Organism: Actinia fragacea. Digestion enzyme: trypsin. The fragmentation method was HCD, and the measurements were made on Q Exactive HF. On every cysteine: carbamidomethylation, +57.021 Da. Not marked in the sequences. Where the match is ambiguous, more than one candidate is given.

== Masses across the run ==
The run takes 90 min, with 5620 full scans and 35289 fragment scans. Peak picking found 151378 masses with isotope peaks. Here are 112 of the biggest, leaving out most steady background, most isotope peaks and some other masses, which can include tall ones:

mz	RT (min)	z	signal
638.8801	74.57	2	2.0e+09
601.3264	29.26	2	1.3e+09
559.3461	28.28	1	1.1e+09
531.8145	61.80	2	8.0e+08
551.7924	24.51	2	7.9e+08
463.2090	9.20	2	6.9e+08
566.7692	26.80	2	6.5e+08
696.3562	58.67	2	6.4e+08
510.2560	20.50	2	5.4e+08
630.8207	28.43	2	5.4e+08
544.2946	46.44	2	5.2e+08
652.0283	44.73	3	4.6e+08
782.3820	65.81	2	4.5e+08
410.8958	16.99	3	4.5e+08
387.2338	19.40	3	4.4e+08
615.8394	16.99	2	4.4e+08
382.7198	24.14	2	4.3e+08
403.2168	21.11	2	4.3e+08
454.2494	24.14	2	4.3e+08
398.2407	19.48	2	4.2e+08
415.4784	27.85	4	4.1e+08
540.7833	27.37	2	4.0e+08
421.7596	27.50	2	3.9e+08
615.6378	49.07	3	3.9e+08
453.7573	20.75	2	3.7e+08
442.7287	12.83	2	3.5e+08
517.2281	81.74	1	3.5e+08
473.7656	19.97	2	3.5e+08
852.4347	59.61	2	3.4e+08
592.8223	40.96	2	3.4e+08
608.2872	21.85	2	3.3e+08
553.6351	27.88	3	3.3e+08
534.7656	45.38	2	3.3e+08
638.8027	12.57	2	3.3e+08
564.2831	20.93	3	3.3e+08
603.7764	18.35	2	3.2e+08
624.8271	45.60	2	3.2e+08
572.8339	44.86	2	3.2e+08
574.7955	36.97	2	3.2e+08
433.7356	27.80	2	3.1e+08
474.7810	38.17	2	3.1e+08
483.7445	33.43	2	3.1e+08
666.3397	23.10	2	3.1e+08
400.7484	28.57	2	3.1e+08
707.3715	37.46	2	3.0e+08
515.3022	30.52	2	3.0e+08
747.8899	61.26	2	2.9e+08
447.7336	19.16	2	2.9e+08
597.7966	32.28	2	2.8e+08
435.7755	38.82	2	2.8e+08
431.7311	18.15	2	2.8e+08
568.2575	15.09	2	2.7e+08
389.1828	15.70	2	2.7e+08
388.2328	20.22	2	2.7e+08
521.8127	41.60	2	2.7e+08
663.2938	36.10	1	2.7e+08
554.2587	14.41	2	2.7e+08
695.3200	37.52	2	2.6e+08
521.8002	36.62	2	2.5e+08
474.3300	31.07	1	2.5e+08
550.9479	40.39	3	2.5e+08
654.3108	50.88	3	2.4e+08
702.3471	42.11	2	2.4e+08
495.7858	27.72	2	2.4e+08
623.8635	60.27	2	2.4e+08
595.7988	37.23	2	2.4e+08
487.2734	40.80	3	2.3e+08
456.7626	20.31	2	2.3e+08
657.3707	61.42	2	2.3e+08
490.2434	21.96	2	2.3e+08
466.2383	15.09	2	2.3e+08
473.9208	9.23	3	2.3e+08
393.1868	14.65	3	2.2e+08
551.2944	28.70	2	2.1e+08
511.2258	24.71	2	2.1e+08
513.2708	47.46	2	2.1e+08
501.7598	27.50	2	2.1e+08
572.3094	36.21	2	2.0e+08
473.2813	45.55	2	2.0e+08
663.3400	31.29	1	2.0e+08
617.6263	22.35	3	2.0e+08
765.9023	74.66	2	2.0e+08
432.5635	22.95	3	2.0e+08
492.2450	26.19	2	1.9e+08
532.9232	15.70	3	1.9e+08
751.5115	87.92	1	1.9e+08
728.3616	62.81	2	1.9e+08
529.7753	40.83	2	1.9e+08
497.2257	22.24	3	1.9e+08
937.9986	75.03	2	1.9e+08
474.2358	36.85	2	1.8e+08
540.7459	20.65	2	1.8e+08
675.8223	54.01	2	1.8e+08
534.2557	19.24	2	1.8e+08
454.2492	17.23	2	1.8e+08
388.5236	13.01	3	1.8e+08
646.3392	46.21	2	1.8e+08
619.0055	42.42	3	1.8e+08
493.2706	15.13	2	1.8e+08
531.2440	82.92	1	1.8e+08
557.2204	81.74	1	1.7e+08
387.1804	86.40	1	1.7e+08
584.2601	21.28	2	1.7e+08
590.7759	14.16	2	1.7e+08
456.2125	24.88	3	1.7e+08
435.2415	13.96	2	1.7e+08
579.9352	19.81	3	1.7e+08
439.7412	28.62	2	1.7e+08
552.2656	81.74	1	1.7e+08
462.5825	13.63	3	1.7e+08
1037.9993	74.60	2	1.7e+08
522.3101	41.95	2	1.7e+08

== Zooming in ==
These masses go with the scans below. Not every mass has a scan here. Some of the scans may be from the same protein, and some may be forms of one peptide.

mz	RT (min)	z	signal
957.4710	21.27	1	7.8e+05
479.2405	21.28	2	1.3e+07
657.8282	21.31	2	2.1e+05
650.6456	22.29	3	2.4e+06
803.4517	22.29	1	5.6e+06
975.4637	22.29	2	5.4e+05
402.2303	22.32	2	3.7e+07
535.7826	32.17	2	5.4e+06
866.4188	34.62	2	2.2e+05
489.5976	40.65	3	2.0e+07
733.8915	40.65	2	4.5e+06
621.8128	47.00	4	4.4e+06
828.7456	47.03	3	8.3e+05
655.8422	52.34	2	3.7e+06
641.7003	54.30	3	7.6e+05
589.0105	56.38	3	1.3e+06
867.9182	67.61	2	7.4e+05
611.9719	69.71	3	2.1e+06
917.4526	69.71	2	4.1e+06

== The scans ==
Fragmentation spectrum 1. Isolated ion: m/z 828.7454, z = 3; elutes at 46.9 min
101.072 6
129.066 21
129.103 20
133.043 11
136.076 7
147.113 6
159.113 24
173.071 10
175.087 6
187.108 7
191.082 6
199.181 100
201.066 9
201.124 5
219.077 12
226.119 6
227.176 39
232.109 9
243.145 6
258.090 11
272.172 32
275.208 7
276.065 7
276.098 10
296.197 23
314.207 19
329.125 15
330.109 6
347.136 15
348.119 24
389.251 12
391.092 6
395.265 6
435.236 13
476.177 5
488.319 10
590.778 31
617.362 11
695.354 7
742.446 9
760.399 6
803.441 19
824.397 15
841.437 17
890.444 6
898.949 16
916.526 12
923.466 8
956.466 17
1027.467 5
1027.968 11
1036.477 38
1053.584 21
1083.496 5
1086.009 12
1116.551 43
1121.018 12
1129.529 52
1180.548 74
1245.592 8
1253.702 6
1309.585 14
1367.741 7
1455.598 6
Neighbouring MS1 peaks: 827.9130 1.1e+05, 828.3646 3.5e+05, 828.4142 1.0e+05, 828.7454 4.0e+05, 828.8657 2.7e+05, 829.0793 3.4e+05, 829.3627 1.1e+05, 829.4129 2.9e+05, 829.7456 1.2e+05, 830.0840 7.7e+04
Plausible peptides:
  IISVCDDGEQNSIHLWEVNKK 99%
Protein: Lethal(2) giant larvae protein homolog 1-like isoform X1 (LOC116296285, A0A6P8I5D4, Actinia tenebrosa)
Marked peaks:
- 199.18: a2
- 1129.53: y19²⁺
- 227.18: b2
- 1036.48: y17²⁺
- 159.11: int(SV-CO)
- 296.20: b3-H2O
- 1053.58: y8
- 129.10: y1-H2O
- 803.44: y6
- 314.21: b3
- 841.44: y14²⁺
- 956.47: y16²⁺
- 898.95: y15²⁺
- 347.14: int(SVC)
- 389.25: y3
- 1121.02: y19-NH3²⁺
- 1086.01: y18²⁺
- 916.53: y7
- 617.36: y5
- 1027.97: y17-NH3²⁺
- 133.04: C(cam) immonium
- 488.32: y4
- 276.07: int(CD)
- 275.21: y2
- 187.11: int(SV)
- 1367.74: y11
- 147.11: y1
- 391.09: int(CDD)
- 395.27: b4-H2O
- 101.07: Q immonium
- 890.44: y15-NH3²⁺
- 1253.70: y10
- 243.15: int(NK)
- 201.12: int(IS)
- 1027.47: y17-H2O²⁺

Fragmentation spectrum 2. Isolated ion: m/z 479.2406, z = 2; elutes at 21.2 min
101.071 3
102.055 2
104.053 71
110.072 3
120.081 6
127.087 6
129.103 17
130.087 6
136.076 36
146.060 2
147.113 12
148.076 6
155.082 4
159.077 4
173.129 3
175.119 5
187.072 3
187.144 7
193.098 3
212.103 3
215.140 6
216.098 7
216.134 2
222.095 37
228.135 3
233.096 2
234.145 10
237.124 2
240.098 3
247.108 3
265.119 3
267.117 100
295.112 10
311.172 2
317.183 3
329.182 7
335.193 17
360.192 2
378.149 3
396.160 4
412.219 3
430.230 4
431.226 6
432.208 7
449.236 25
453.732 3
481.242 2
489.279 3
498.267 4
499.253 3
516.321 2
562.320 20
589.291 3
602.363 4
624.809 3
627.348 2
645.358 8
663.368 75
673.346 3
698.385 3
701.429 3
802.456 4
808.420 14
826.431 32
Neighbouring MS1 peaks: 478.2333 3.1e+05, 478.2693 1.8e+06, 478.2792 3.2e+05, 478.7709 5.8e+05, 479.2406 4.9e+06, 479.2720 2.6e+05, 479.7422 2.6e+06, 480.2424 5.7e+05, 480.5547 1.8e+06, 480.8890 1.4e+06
Plausible peptides:
  MYTLNTSK 99%
Protein: Lethal(2) giant larvae protein homolog 1-like isoform X1 (LOC116296285, A0A6P8I5D4, Actinia tenebrosa)
Marked peaks:
- 267.12: a2
- 663.37: y6
- 104.05: M immonium
- 136.08: Y immonium
- 826.43: y7
- 449.24: y4
- 562.32: y5
- 129.10: y1-H2O
- 335.19: y3
- 808.42: y7-H2O
- 147.11: y1
- 234.15: y2
- 295.11: b2
- 645.36: y6-H2O
- 216.10: int(NT)
- 329.18: int(TLN)
- 187.14: int(TL-CO)
- 432.21: y4-NH3
- 130.09: y1-NH3
- 431.23: y4-H2O
- 215.14: int(TL)
- 430.23: int(TLNT)
- 396.16: b3
- 247.11: int(YT-H2O)
- 265.12: int(YT)
- 317.18: y3-H2O
- 228.14: int(LN)
- 378.15: b3-H2O
- 216.13: y2-H2O
- 237.12: int(YT-CO)
- 311.17: int(TLN-H2O)

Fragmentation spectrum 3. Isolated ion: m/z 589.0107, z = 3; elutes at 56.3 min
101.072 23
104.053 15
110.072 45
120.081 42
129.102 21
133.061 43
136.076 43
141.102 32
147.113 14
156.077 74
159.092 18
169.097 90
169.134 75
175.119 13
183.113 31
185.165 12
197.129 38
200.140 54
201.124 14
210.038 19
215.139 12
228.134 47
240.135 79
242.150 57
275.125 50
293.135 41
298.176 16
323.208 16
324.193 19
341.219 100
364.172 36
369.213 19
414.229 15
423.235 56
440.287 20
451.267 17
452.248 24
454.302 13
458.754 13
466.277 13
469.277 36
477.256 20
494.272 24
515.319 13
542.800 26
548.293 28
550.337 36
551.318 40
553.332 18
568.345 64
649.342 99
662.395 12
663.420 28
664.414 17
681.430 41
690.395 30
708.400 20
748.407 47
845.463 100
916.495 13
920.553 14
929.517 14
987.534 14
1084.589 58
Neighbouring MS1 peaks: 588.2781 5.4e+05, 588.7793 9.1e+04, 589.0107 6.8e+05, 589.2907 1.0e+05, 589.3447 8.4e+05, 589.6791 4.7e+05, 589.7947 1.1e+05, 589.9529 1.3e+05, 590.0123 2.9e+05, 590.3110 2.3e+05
Plausible peptides:
  QVLQVIPAAPVTALAHH 99%
Protein: Lethal(2) giant larvae protein homolog 1-like isoform X1 (LOC116296285, A0A6P8I5D4, Actinia tenebrosa)
Marked peaks:
- 341.22: b3
- 845.46: y8
- 649.34: y6
- 169.10: int(PA)
- 240.14: int(PAA)
- 169.13: int(PV-CO)
- 156.08: y1
- 568.35: b5
- 1084.59: y11
- 242.15: int(LQ)
- 423.24: y8²⁺
- 200.14: a2
- 275.13: y2-H2O
- 748.41: y7
- 228.13: b2
- 110.07: H immonium
- 681.43: b6
- 293.14: y2
- 551.32: b5-NH3
- 197.13: int(PV)
- 364.17: y3
- 550.34: b5-H2O
- 469.28: b4
- 141.10: int(PA-CO)
- 183.11: int(VT-H2O)
- 548.29: y5
- 663.42: b6-H2O
- 542.80: y11²⁺
- 452.25: b4-NH3
- 494.27: y10²⁺
- 101.07: a1
- 477.26: y4
- 440.29: int(VLQV)
- 324.19: b3-NH3
- 369.21: int(APVT)
- 553.33: int(PVTALA)
- 451.27: b4-H2O
- 323.21: b3-H2O
- 298.18: int(PVT)
- 414.23: y8-H2O²⁺
- 920.55: b9
- 987.53: y10
- 201.12: int(VT)
- 454.30: int(LQVI)
- 916.50: y9
- 458.75: y9²⁺

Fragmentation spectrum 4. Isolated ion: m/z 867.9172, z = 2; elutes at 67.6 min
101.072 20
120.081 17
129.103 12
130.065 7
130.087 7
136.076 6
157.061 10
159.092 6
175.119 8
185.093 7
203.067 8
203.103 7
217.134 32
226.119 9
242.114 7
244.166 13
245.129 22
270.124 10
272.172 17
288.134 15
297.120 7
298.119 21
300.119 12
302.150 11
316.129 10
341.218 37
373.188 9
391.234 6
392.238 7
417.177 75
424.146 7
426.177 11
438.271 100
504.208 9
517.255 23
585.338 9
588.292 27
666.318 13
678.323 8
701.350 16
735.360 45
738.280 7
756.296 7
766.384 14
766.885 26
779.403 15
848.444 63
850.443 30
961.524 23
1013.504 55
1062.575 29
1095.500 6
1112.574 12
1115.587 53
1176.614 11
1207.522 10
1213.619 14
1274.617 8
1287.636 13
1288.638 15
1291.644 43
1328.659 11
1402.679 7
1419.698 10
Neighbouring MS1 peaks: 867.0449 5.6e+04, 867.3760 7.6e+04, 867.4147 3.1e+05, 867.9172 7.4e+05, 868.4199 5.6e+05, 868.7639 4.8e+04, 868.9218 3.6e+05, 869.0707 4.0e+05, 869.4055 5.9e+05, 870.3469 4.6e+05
Plausible peptides:
  EWQDNTILFAGGMPR 99%
Protein: Lethal(2) giant larvae protein homolog 1-like isoform X1 (LOC116296285, A0A6P8I5D4, Actinia tenebrosa)
Marked peaks:
- 848.44: y8
- 735.36: y7
- 1291.64: y12
- 1062.58: y10
- 588.29: y6
- 517.26: y5
- 961.52: y9
- 298.12: b2-H2O
- 101.07: Q immonium
- 272.17: y2
- 120.08: F immonium
- 701.35: y13-H2O²⁺
- 288.13: a2
- 426.18: b3-H2O
- 1176.61: y11
- 1419.70: y13
- 316.13: b2
- 175.12: y1
- 1274.62: y12-NH3
- 1402.68: y13-NH3
- 756.30: b6-H2O
- 159.09: W immonium

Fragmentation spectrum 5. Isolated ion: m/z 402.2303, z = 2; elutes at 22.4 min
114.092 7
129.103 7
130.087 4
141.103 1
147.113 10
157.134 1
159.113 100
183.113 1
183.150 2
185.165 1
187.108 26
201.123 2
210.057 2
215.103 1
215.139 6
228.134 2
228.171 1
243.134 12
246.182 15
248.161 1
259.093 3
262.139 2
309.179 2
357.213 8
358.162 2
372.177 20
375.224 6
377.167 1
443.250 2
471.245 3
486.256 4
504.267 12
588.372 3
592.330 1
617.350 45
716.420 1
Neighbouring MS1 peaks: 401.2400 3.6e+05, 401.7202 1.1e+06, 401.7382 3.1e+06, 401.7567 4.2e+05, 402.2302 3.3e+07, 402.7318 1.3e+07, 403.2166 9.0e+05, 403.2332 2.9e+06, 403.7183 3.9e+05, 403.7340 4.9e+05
Plausible peptides:
  SVLEEVK 99%
Protein: Lethal(2) giant larvae protein homolog 1-like isoform X1 (LOC116296285, A0A6P8I5D4, Actinia tenebrosa)
Marked peaks:
- 159.11: a2
- 617.35: y5
- 187.11: b2
- 372.18: int(LEE)
- 246.18: y2
- 243.13: int(LE)
- 504.27: y4
- 147.11: y1
- 357.21: y3-H2O
- 129.10: y1-H2O
- 375.22: y3
- 215.14: int(LE-CO)
- 130.09: y1-NH3
- 486.26: y4-H2O
- 471.25: int(VLEE)
- 259.09: int(EE)
- 309.18: y5²⁺
- 358.16: int(EEV)
- 716.42: y6
- 228.17: y2-H2O

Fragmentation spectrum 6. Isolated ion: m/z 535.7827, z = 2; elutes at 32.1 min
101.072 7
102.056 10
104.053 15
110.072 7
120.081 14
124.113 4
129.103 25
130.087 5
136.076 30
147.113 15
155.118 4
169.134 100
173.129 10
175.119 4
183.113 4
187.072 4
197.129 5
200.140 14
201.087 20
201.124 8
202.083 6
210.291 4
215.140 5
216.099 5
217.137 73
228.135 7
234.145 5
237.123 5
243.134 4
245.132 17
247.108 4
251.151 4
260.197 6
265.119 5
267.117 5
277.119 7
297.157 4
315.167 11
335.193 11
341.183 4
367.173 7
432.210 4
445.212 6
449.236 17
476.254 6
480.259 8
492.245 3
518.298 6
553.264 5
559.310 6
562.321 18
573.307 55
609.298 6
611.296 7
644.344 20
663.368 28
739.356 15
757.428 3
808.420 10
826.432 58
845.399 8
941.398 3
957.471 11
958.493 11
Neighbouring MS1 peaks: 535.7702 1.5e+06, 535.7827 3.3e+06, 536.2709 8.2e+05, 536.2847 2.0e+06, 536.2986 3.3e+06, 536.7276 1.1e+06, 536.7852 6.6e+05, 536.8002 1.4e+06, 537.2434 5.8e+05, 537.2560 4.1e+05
Relative to scan 2, the neutral mass is about 113.08 Da heavier. Shared peaks include scan 2's y1, y2, y3, y4, y5, y6 and y7.
Plausible peptides:
  LMYTLNTSK 99%
Protein: Lethal(2) giant larvae protein homolog 1-like isoform X1 (LOC116296285, A0A6P8I5D4, Actinia tenebrosa)
Marked peaks:
- 217.14: a2
- 826.43: y7
- 136.08: Y immonium
- 663.37: y6
- 129.10: y1-H2O
- 562.32: y5
- 245.13: b2
- 449.24: y4
- 104.05: M immonium
- 147.11: y1
- 957.47: y8
- 335.19: y3
- 808.42: y7-H2O
- 130.09: y1-NH3
- 234.15: y2
- 432.21: y4-NH3
- 492.25: int(YTLN)

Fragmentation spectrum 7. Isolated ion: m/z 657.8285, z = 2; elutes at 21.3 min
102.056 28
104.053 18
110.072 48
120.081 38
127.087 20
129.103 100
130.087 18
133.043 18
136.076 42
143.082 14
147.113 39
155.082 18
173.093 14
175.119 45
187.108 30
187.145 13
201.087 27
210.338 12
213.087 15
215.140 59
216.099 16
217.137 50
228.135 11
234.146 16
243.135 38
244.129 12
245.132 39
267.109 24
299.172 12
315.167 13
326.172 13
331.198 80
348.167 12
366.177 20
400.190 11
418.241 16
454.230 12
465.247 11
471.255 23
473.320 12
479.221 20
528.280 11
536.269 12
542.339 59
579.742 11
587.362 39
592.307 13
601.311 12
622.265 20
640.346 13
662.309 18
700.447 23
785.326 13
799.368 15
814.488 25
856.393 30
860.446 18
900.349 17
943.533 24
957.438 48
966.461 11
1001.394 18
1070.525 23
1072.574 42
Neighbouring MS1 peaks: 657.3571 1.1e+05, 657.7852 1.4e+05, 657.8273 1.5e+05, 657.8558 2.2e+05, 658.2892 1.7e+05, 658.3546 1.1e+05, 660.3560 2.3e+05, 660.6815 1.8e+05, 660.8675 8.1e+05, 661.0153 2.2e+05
Plausible peptides:
  MLITGHEDGSVR 99%
Protein: Lethal(2) giant larvae protein homolog 1-like isoform X1 (LOC116296285, A0A6P8I5D4, Actinia tenebrosa)
Marked peaks:
- 217.14: a2
- 110.07: H immonium
- 957.44: y9
- 175.12: y1
- 245.13: b2
- 856.39: y8
- 102.06: E immonium
- 1070.53: y10
- 479.22: y9²⁺
- 104.05: M immonium
- 662.31: y6
- 418.24: y4
- 799.37: y7
- 592.31: y11²⁺
- 244.13: int(GSV)
- 400.19: y7²⁺

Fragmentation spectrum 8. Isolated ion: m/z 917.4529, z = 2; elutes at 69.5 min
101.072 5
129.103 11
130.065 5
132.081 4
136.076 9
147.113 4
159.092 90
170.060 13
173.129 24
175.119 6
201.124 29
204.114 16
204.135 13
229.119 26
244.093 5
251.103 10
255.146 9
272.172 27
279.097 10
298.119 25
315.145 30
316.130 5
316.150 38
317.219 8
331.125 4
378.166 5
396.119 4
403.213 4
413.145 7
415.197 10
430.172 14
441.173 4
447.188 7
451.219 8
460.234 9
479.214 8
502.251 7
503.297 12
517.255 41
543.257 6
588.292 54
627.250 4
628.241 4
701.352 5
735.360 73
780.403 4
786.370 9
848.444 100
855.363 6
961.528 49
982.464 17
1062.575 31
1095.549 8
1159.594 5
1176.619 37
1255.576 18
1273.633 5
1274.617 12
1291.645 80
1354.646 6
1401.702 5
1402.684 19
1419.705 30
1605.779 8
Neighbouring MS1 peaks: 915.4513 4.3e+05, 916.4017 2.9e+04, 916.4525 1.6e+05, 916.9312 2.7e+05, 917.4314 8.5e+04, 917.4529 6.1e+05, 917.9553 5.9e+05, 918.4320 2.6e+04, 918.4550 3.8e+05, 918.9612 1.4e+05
Relative to scan 4, this peptide measures about 99.07 Da heavier. Recurring here: scan 4's y6, y7, y8, y9, y10, y11, y12 and y13. Moved by the same mass: that scan's b2 to 415.20 (b3 here).
Plausible peptides:
  VEWQDNTILFAGGMPR 99%
Protein: Lethal(2) giant larvae protein homolog 1-like isoform X1 (LOC116296285, A0A6P8I5D4, Actinia tenebrosa)
Marked peaks:
- 848.44: y8
- 159.09: W immonium
- 1291.65: y12
- 735.36: y7
- 588.29: y6
- 961.53: y9
- 517.26: y5
- 1176.62: y11
- 1062.58: y10
- 315.15: int(WQ)
- 1419.71: y13
- 201.12: a2
- 272.17: y2
- 229.12: b2
- 298.12: int(EW-H2O)
- 1402.68: y13-NH3
- 430.17: int(WQD)
- 1274.62: y12-NH3
- 415.20: b3
- 460.23: y4
- 255.15: y2-NH3
- 1605.78: y14
- 855.36: b7-H2O
- 543.26: b4
- 175.12: y1
- 1273.63: y12-H2O
- 1401.70: y13-H2O
- 1159.59: y11-NH3
- 701.35: y13-H2O²⁺
- 244.09: int(QD)
- 101.07: Q immonium
- 316.13: int(EW)
- 331.13: int(DNT)
- 403.21: y3
Probable second peptide in the scan: SIDYVCISDNYWLGK/2 at m/z 916.93, with y1 147.11, y2 204.14, b3 316.15, y3 317.22, b4 479.21, y4 503.30, y6 780.40, y8 982.46, y9 1095.55, y10 1255.58, y11 1354.65

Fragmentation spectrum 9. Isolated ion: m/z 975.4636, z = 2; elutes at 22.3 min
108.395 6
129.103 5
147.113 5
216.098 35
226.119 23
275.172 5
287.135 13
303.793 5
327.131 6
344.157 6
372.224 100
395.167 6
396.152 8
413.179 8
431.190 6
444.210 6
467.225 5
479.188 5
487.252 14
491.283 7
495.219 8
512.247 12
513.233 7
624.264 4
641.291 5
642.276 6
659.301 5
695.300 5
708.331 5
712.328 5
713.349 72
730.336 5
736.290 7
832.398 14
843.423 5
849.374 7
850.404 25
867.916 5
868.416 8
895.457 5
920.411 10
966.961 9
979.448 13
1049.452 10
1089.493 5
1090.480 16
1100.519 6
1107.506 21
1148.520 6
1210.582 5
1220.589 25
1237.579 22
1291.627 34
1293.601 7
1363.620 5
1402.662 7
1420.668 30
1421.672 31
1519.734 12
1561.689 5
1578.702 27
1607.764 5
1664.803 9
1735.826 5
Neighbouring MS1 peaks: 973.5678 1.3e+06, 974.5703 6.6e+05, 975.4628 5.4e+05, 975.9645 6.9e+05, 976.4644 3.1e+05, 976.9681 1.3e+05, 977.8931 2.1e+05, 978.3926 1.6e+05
Plausible peptides:
  TNAGSVEAIQEHPEDPQK 99%
Protein: Lethal(2) giant larvae protein homolog 1-like isoform X1 (LOC116296285, A0A6P8I5D4, Actinia tenebrosa)
Marked peaks:
- 372.22: y3
- 713.35: y6
- 216.10: b2
- 1291.63: y11
- 1421.67: y12+i
- 1420.67: y12
- 1578.70: b15
- 1220.59: y10
- 850.40: y7
- 226.12: int(PQ)
- 1237.58: b12
- 1107.51: y9
- 1090.48: y9-NH3
- 487.25: y4
- 832.40: y15²⁺
- 287.14: b3
- 979.45: y8
- 1519.73: y13
- 512.25: b6-H2O
- 868.42: y16²⁺+i
- 413.18: b5-H2O
- 513.23: b6-NH3
- 1402.66: y12-H2O
- 327.13: b4-NH3
- 642.28: b7-NH3
- 344.16: b4
- 395.17: int(QEH)
- 431.19: b5
- 1100.52: b11
- 479.19: int(HPED)
- 147.11: y1
- 1089.49: y9-H2O
- 730.34: b8
- 129.10: y1-H2O
- 843.42: b9
- 712.33: b8-H2O
- 867.92: y16²⁺
- 641.29: b7-H2O
- 275.17: y2
- 659.30: b7
- 1561.69: b15-NH3

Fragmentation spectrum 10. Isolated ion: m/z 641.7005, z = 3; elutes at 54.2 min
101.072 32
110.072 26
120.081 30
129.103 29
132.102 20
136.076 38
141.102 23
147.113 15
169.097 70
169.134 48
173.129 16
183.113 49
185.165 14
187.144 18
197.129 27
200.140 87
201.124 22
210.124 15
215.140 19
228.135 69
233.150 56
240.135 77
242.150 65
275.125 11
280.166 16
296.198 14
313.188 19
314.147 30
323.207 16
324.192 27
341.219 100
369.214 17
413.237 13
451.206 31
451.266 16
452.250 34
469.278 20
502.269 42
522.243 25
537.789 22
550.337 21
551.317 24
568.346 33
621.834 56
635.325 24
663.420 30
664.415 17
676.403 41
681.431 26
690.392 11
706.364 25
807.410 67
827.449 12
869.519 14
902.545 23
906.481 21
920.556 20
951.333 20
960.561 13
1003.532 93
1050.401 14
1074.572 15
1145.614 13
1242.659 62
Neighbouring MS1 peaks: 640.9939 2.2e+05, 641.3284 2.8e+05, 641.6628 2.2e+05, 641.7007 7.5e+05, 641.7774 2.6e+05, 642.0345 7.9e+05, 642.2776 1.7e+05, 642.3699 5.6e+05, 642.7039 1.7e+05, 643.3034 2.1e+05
Relative to scan 3, this peptide measures about 158.07 Da heavier. The peaks in common include that scan's b2, b3, b4, b5, b6 and b9. Shifted by that mass: that scan's y1 to 314.15 (y3 here), y2 to 451.21 (y4 here), y3 to 522.24 (y5 here), y4 to 635.33 (y6 here), y5 to 706.36 (y7 here).
Plausible peptides:
  QVLQVIPAAPVTALAHHSA 99%
Protein: Lethal(2) giant larvae protein homolog 1-like isoform X1 (LOC116296285, A0A6P8I5D4, Actinia tenebrosa)
Marked peaks:
- 341.22: b3
- 1003.53: y10
- 200.14: a2
- 240.14: int(PAA)
- 169.10: int(PA)
- 228.14: b2
- 807.41: y8
- 242.15: int(LQ)
- 1242.66: y13
- 621.83: y13²⁺
- 183.11: int(VT-H2O)
- 169.13: int(PV-CO)
- 502.27: y10²⁺
- 452.25: b4-NH3
- 568.35: b5
- 101.07: a1
- 451.21: y4
- 314.15: y3
- 663.42: b6-H2O
- 197.13: int(PV)
- 324.19: b3-NH3
- 681.43: b6
- 110.07: H immonium
- 522.24: y5
- 706.36: y7
- 635.33: y6
- 551.32: b5-NH3
- 141.10: int(PA-CO)
- 902.55: b9-H2O
- 201.12: int(VT)
- 537.79: y11²⁺
- 550.34: b5-H2O
- 906.48: y9
- 469.28: b4
- 920.56: b9
- 369.21: int(APVT)
- 173.13: int(VT-CO)
- 451.27: b4-H2O
- 323.21: b3-H2O
- 1074.57: y11
- 210.12: b2-H2O
- 1145.61: y12
- 275.13: int(HH)

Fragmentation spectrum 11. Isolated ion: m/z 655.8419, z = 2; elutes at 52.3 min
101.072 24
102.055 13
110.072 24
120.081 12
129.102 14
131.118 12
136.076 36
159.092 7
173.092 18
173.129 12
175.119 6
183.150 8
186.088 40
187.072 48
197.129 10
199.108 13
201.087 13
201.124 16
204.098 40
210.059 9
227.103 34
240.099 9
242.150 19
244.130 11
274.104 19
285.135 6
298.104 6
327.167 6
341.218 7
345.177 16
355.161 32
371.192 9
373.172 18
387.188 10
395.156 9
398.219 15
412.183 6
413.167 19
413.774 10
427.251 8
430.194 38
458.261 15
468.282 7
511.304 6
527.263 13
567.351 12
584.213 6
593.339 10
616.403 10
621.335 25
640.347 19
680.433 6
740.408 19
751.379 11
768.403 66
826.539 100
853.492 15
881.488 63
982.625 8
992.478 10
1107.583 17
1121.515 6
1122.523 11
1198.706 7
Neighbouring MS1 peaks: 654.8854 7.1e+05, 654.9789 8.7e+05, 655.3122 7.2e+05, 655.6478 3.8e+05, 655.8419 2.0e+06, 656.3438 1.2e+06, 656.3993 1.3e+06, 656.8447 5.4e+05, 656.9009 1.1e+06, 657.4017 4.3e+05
Plausible peptides:
  IQELHFLPEQG 99%
Protein: Lethal(2) giant larvae protein homolog 1-like isoform X1 (LOC116296285, A0A6P8I5D4, Actinia tenebrosa)
Marked peaks:
- 768.40: b6
- 881.49: b7
- 187.07: y2-NH3
- 186.09: y2-H2O
- 204.10: y2
- 430.19: y4
- 355.16: int(PEQ)
- 621.34: b5
- 101.07: Q immonium
- 110.07: H immonium
- 242.15: b2
- 413.17: y4-NH3
- 740.41: a6
- 1107.58: b9
- 853.49: a7
- 398.22: int(LHF)
- 527.26: int(ELHF)
- 102.06: E immonium
- 120.08: F immonium
- 751.38: b6-NH3
- 593.34: a5
- 371.19: b3
- 412.18: y4-H2O
- 511.30: int(LHFL)

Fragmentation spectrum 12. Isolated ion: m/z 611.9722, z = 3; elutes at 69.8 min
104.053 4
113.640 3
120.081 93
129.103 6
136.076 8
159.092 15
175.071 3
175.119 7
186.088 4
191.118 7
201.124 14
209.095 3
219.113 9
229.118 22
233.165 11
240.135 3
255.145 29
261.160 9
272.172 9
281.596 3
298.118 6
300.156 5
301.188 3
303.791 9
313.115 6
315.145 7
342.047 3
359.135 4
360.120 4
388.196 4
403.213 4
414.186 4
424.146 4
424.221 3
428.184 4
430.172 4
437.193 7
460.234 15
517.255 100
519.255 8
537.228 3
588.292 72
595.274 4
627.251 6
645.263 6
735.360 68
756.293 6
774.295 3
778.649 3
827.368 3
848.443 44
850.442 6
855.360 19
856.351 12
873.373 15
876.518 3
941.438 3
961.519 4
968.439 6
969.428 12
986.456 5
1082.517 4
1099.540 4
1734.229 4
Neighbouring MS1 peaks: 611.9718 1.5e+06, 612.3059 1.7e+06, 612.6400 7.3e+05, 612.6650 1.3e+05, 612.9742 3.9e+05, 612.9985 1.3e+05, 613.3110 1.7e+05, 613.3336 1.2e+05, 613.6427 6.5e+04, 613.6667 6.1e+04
The same neutral mass as scan 8, in a different charge state and at about the same time. Shared peaks include that scan's y1, y2, y3, y4, y5, y6, y7 and y8.
Plausible peptides:
  VEWQDNTILFAGGMPR 99%
Protein: Lethal(2) giant larvae protein homolog 1-like isoform X1 (LOC116296285, A0A6P8I5D4, Actinia tenebrosa)
Marked peaks:
- 517.26: y5
- 120.08: F immonium
- 588.29: y6
- 735.36: y7
- 848.44: y8
- 255.15: y2-NH3
- 229.12: b2
- 855.36: b7-H2O
- 460.23: y4
- 159.09: W immonium
- 873.37: b7
- 201.12: a2
- 856.35: b7-NH3
- 969.43: b8-NH3
- 233.17: int(LF-CO)
- 261.16: int(LF)
- 272.17: y2
- 219.11: int(FA)
- 191.12: int(FA-CO)
- 315.15: int(WQ)
- 175.12: y1
- 968.44: b8-H2O
- 986.46: b8
- 1082.52: b9-NH3
- 1099.54: b9
- 430.17: int(WQD)
- 104.05: M immonium
- 403.21: y3
- 186.09: int(AGG)

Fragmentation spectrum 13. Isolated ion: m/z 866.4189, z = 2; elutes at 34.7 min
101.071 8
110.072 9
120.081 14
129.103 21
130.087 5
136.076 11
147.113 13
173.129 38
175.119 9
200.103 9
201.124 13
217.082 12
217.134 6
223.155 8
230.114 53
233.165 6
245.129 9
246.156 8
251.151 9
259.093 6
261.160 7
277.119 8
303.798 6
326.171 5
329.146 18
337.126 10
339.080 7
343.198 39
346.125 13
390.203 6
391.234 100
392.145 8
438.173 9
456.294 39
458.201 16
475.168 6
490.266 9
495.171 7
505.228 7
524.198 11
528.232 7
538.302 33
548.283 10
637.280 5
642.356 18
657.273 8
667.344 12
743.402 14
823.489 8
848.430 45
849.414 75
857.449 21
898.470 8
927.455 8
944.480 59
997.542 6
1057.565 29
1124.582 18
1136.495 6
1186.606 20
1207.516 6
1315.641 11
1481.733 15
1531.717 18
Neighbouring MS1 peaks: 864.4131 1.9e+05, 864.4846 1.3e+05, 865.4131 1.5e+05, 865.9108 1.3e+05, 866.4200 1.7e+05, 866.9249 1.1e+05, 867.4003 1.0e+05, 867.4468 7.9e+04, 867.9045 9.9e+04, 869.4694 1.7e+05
Plausible peptides:
  TVSEEELSNTGEPIAR 90%
Protein: Lethal(2) giant larvae protein homolog 1-like isoform X1 (LOC116296285, A0A6P8I5D4, Actinia tenebrosa)
Marked peaks:
- 944.48: y9
- 456.29: y4
- 173.13: a2
- 1057.57: y10
- 857.45: y8
- 1186.61: y11
- 1531.72: y14
- 642.36: y6
- 743.40: y7
- 201.12: b2
- 346.13: int(SEE)
- 1315.64: y12
- 175.12: y1
- 246.16: y2
- 927.46: y9-NH3
- 657.27: b6-H2O
- 528.23: b5-H2O
- 475.17: int(SEEE)

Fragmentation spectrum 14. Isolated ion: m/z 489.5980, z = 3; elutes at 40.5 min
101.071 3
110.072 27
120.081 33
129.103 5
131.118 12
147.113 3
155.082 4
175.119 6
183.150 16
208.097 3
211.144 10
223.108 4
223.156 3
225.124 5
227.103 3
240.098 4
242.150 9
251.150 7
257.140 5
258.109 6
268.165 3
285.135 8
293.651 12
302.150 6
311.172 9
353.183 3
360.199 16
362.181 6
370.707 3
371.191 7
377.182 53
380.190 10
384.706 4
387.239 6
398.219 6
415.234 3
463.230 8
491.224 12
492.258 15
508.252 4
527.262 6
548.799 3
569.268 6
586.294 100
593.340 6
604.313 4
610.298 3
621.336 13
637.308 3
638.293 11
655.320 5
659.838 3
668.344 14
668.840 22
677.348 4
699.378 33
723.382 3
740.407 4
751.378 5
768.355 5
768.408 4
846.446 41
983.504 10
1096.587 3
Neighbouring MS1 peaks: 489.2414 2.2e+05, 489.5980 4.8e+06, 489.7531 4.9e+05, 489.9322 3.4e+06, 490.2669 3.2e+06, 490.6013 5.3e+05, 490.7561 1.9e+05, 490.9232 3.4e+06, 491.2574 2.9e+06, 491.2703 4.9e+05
Compared with scan 11, this peptide measures about 156.10 Da heavier. The peaks in common include that scan's b2, b3, b5 and b6. Shifted by that mass: scan 11's y2 to 360.20 (y3 here), y4 to 586.29 (y5 here).
Plausible peptides:
  IQELHFLPEQGR 99%
Protein: Lethal(2) giant larvae protein homolog 1-like isoform X1 (LOC116296285, A0A6P8I5D4, Actinia tenebrosa)
Marked peaks:
- 586.29: y5
- 846.45: y7
- 120.08: F immonium
- 699.38: y6
- 110.07: H immonium
- 668.84: y11-NH3²⁺
- 360.20: y3
- 183.15: int(LP-CO)
- 492.26: y8²⁺
- 668.34: y11-H2O²⁺
- 621.34: b5
- 293.65: y5²⁺
- 380.19: int(ELH)
- 983.50: y8
- 211.14: int(LP)
- 311.17: b5²⁺
- 242.15: b2
- 285.14: y5-NH3²⁺
- 251.15: int(LH)
- 371.19: b3
- 398.22: int(LHF)
- 569.27: y5-NH3
- 527.26: int(ELHF)
- 258.11: int(QE)
- 362.18: int(ELH-H2O)
- 593.34: a5
- 175.12: y1
- 225.12: b2-NH3
- 751.38: b6-NH3
- 768.41: b6
- 508.25: int(QELH)
- 384.71: b6²⁺
- 740.41: a6
- 240.10: int(QE-H2O)
- 677.35: y11²⁺
- 604.31: b5-NH3
- 1096.59: y9
- 353.18: b3-H2O
- 227.10: int(PE)
- 101.07: Q immonium
- 548.80: y9²⁺
- 223.16: int(LH-CO)

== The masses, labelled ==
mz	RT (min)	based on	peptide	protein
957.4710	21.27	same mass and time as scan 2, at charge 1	MYTLNTSK	Lethal(2) giant larvae protein homolog 1-like isoform X1 (A0A6P8I5D4)
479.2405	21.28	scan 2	MYTLNTSK	Lethal(2) giant larvae protein homolog 1-like isoform X1 (A0A6P8I5D4)
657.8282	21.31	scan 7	MLITGHEDGSVR	Lethal(2) giant larvae protein homolog 1-like isoform X1 (A0A6P8I5D4)
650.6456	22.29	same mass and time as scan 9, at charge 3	TNAGSVEAIQEHPEDPQK	Lethal(2) giant larvae protein homolog 1-like isoform X1 (A0A6P8I5D4)
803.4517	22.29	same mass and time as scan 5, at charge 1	SVLEEVK	Lethal(2) giant larvae protein homolog 1-like isoform X1 (A0A6P8I5D4)
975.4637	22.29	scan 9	TNAGSVEAIQEHPEDPQK	Lethal(2) giant larvae protein homolog 1-like isoform X1 (A0A6P8I5D4)
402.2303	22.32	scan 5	SVLEEVK	Lethal(2) giant larvae protein homolog 1-like isoform X1 (A0A6P8I5D4)
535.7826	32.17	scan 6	LMYTLNTSK	Lethal(2) giant larvae protein homolog 1-like isoform X1 (A0A6P8I5D4)
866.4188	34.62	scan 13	TVSEEELSNTGEPIAR	Lethal(2) giant larvae protein homolog 1-like isoform X1 (A0A6P8I5D4)
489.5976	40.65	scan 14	IQELHFLPEQGR	Lethal(2) giant larvae protein homolog 1-like isoform X1 (A0A6P8I5D4)
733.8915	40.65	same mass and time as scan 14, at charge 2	IQELHFLPEQGR	Lethal(2) giant larvae protein homolog 1-like isoform X1 (A0A6P8I5D4)
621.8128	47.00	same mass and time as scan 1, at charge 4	IISVCDDGEQNSIHLWEVNKK	Lethal(2) giant larvae protein homolog 1-like isoform X1 (A0A6P8I5D4)
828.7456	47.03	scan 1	IISVCDDGEQNSIHLWEVNKK	Lethal(2) giant larvae protein homolog 1-like isoform X1 (A0A6P8I5D4)
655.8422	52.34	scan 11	IQELHFLPEQG	Lethal(2) giant larvae protein homolog 1-like isoform X1 (A0A6P8I5D4)
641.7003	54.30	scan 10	QVLQVIPAAPVTALAHHSA	Lethal(2) giant larvae protein homolog 1-like isoform X1 (A0A6P8I5D4)
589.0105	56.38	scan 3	QVLQVIPAAPVTALAHH	Lethal(2) giant larvae protein homolog 1-like isoform X1 (A0A6P8I5D4)
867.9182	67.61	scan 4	EWQDNTILFAGGMPR	Lethal(2) giant larvae protein homolog 1-like isoform X1 (A0A6P8I5D4)
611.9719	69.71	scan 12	VEWQDNTILFAGGMPR	Lethal(2) giant larvae protein homolog 1-like isoform X1 (A0A6P8I5D4)
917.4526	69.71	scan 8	VEWQDNTILFAGGMPR	Lethal(2) giant larvae protein homolog 1-like isoform X1 (A0A6P8I5D4)

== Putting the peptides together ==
- Scans 1, 2, 3, 4, 5, 6, 7, 8, 9, 10, 11, 12, 13 and 14: 13 peptides of Lethal(2) giant larvae protein homolog 1-like isoform X1 (LOC116296285, A0A6P8I5D4, Actinia tenebrosa). These scans cover residues 81-113, 117-123, 185-202, 283-298, 430-441, 452-460, 575-593 and 621-636 of its 1192 residues.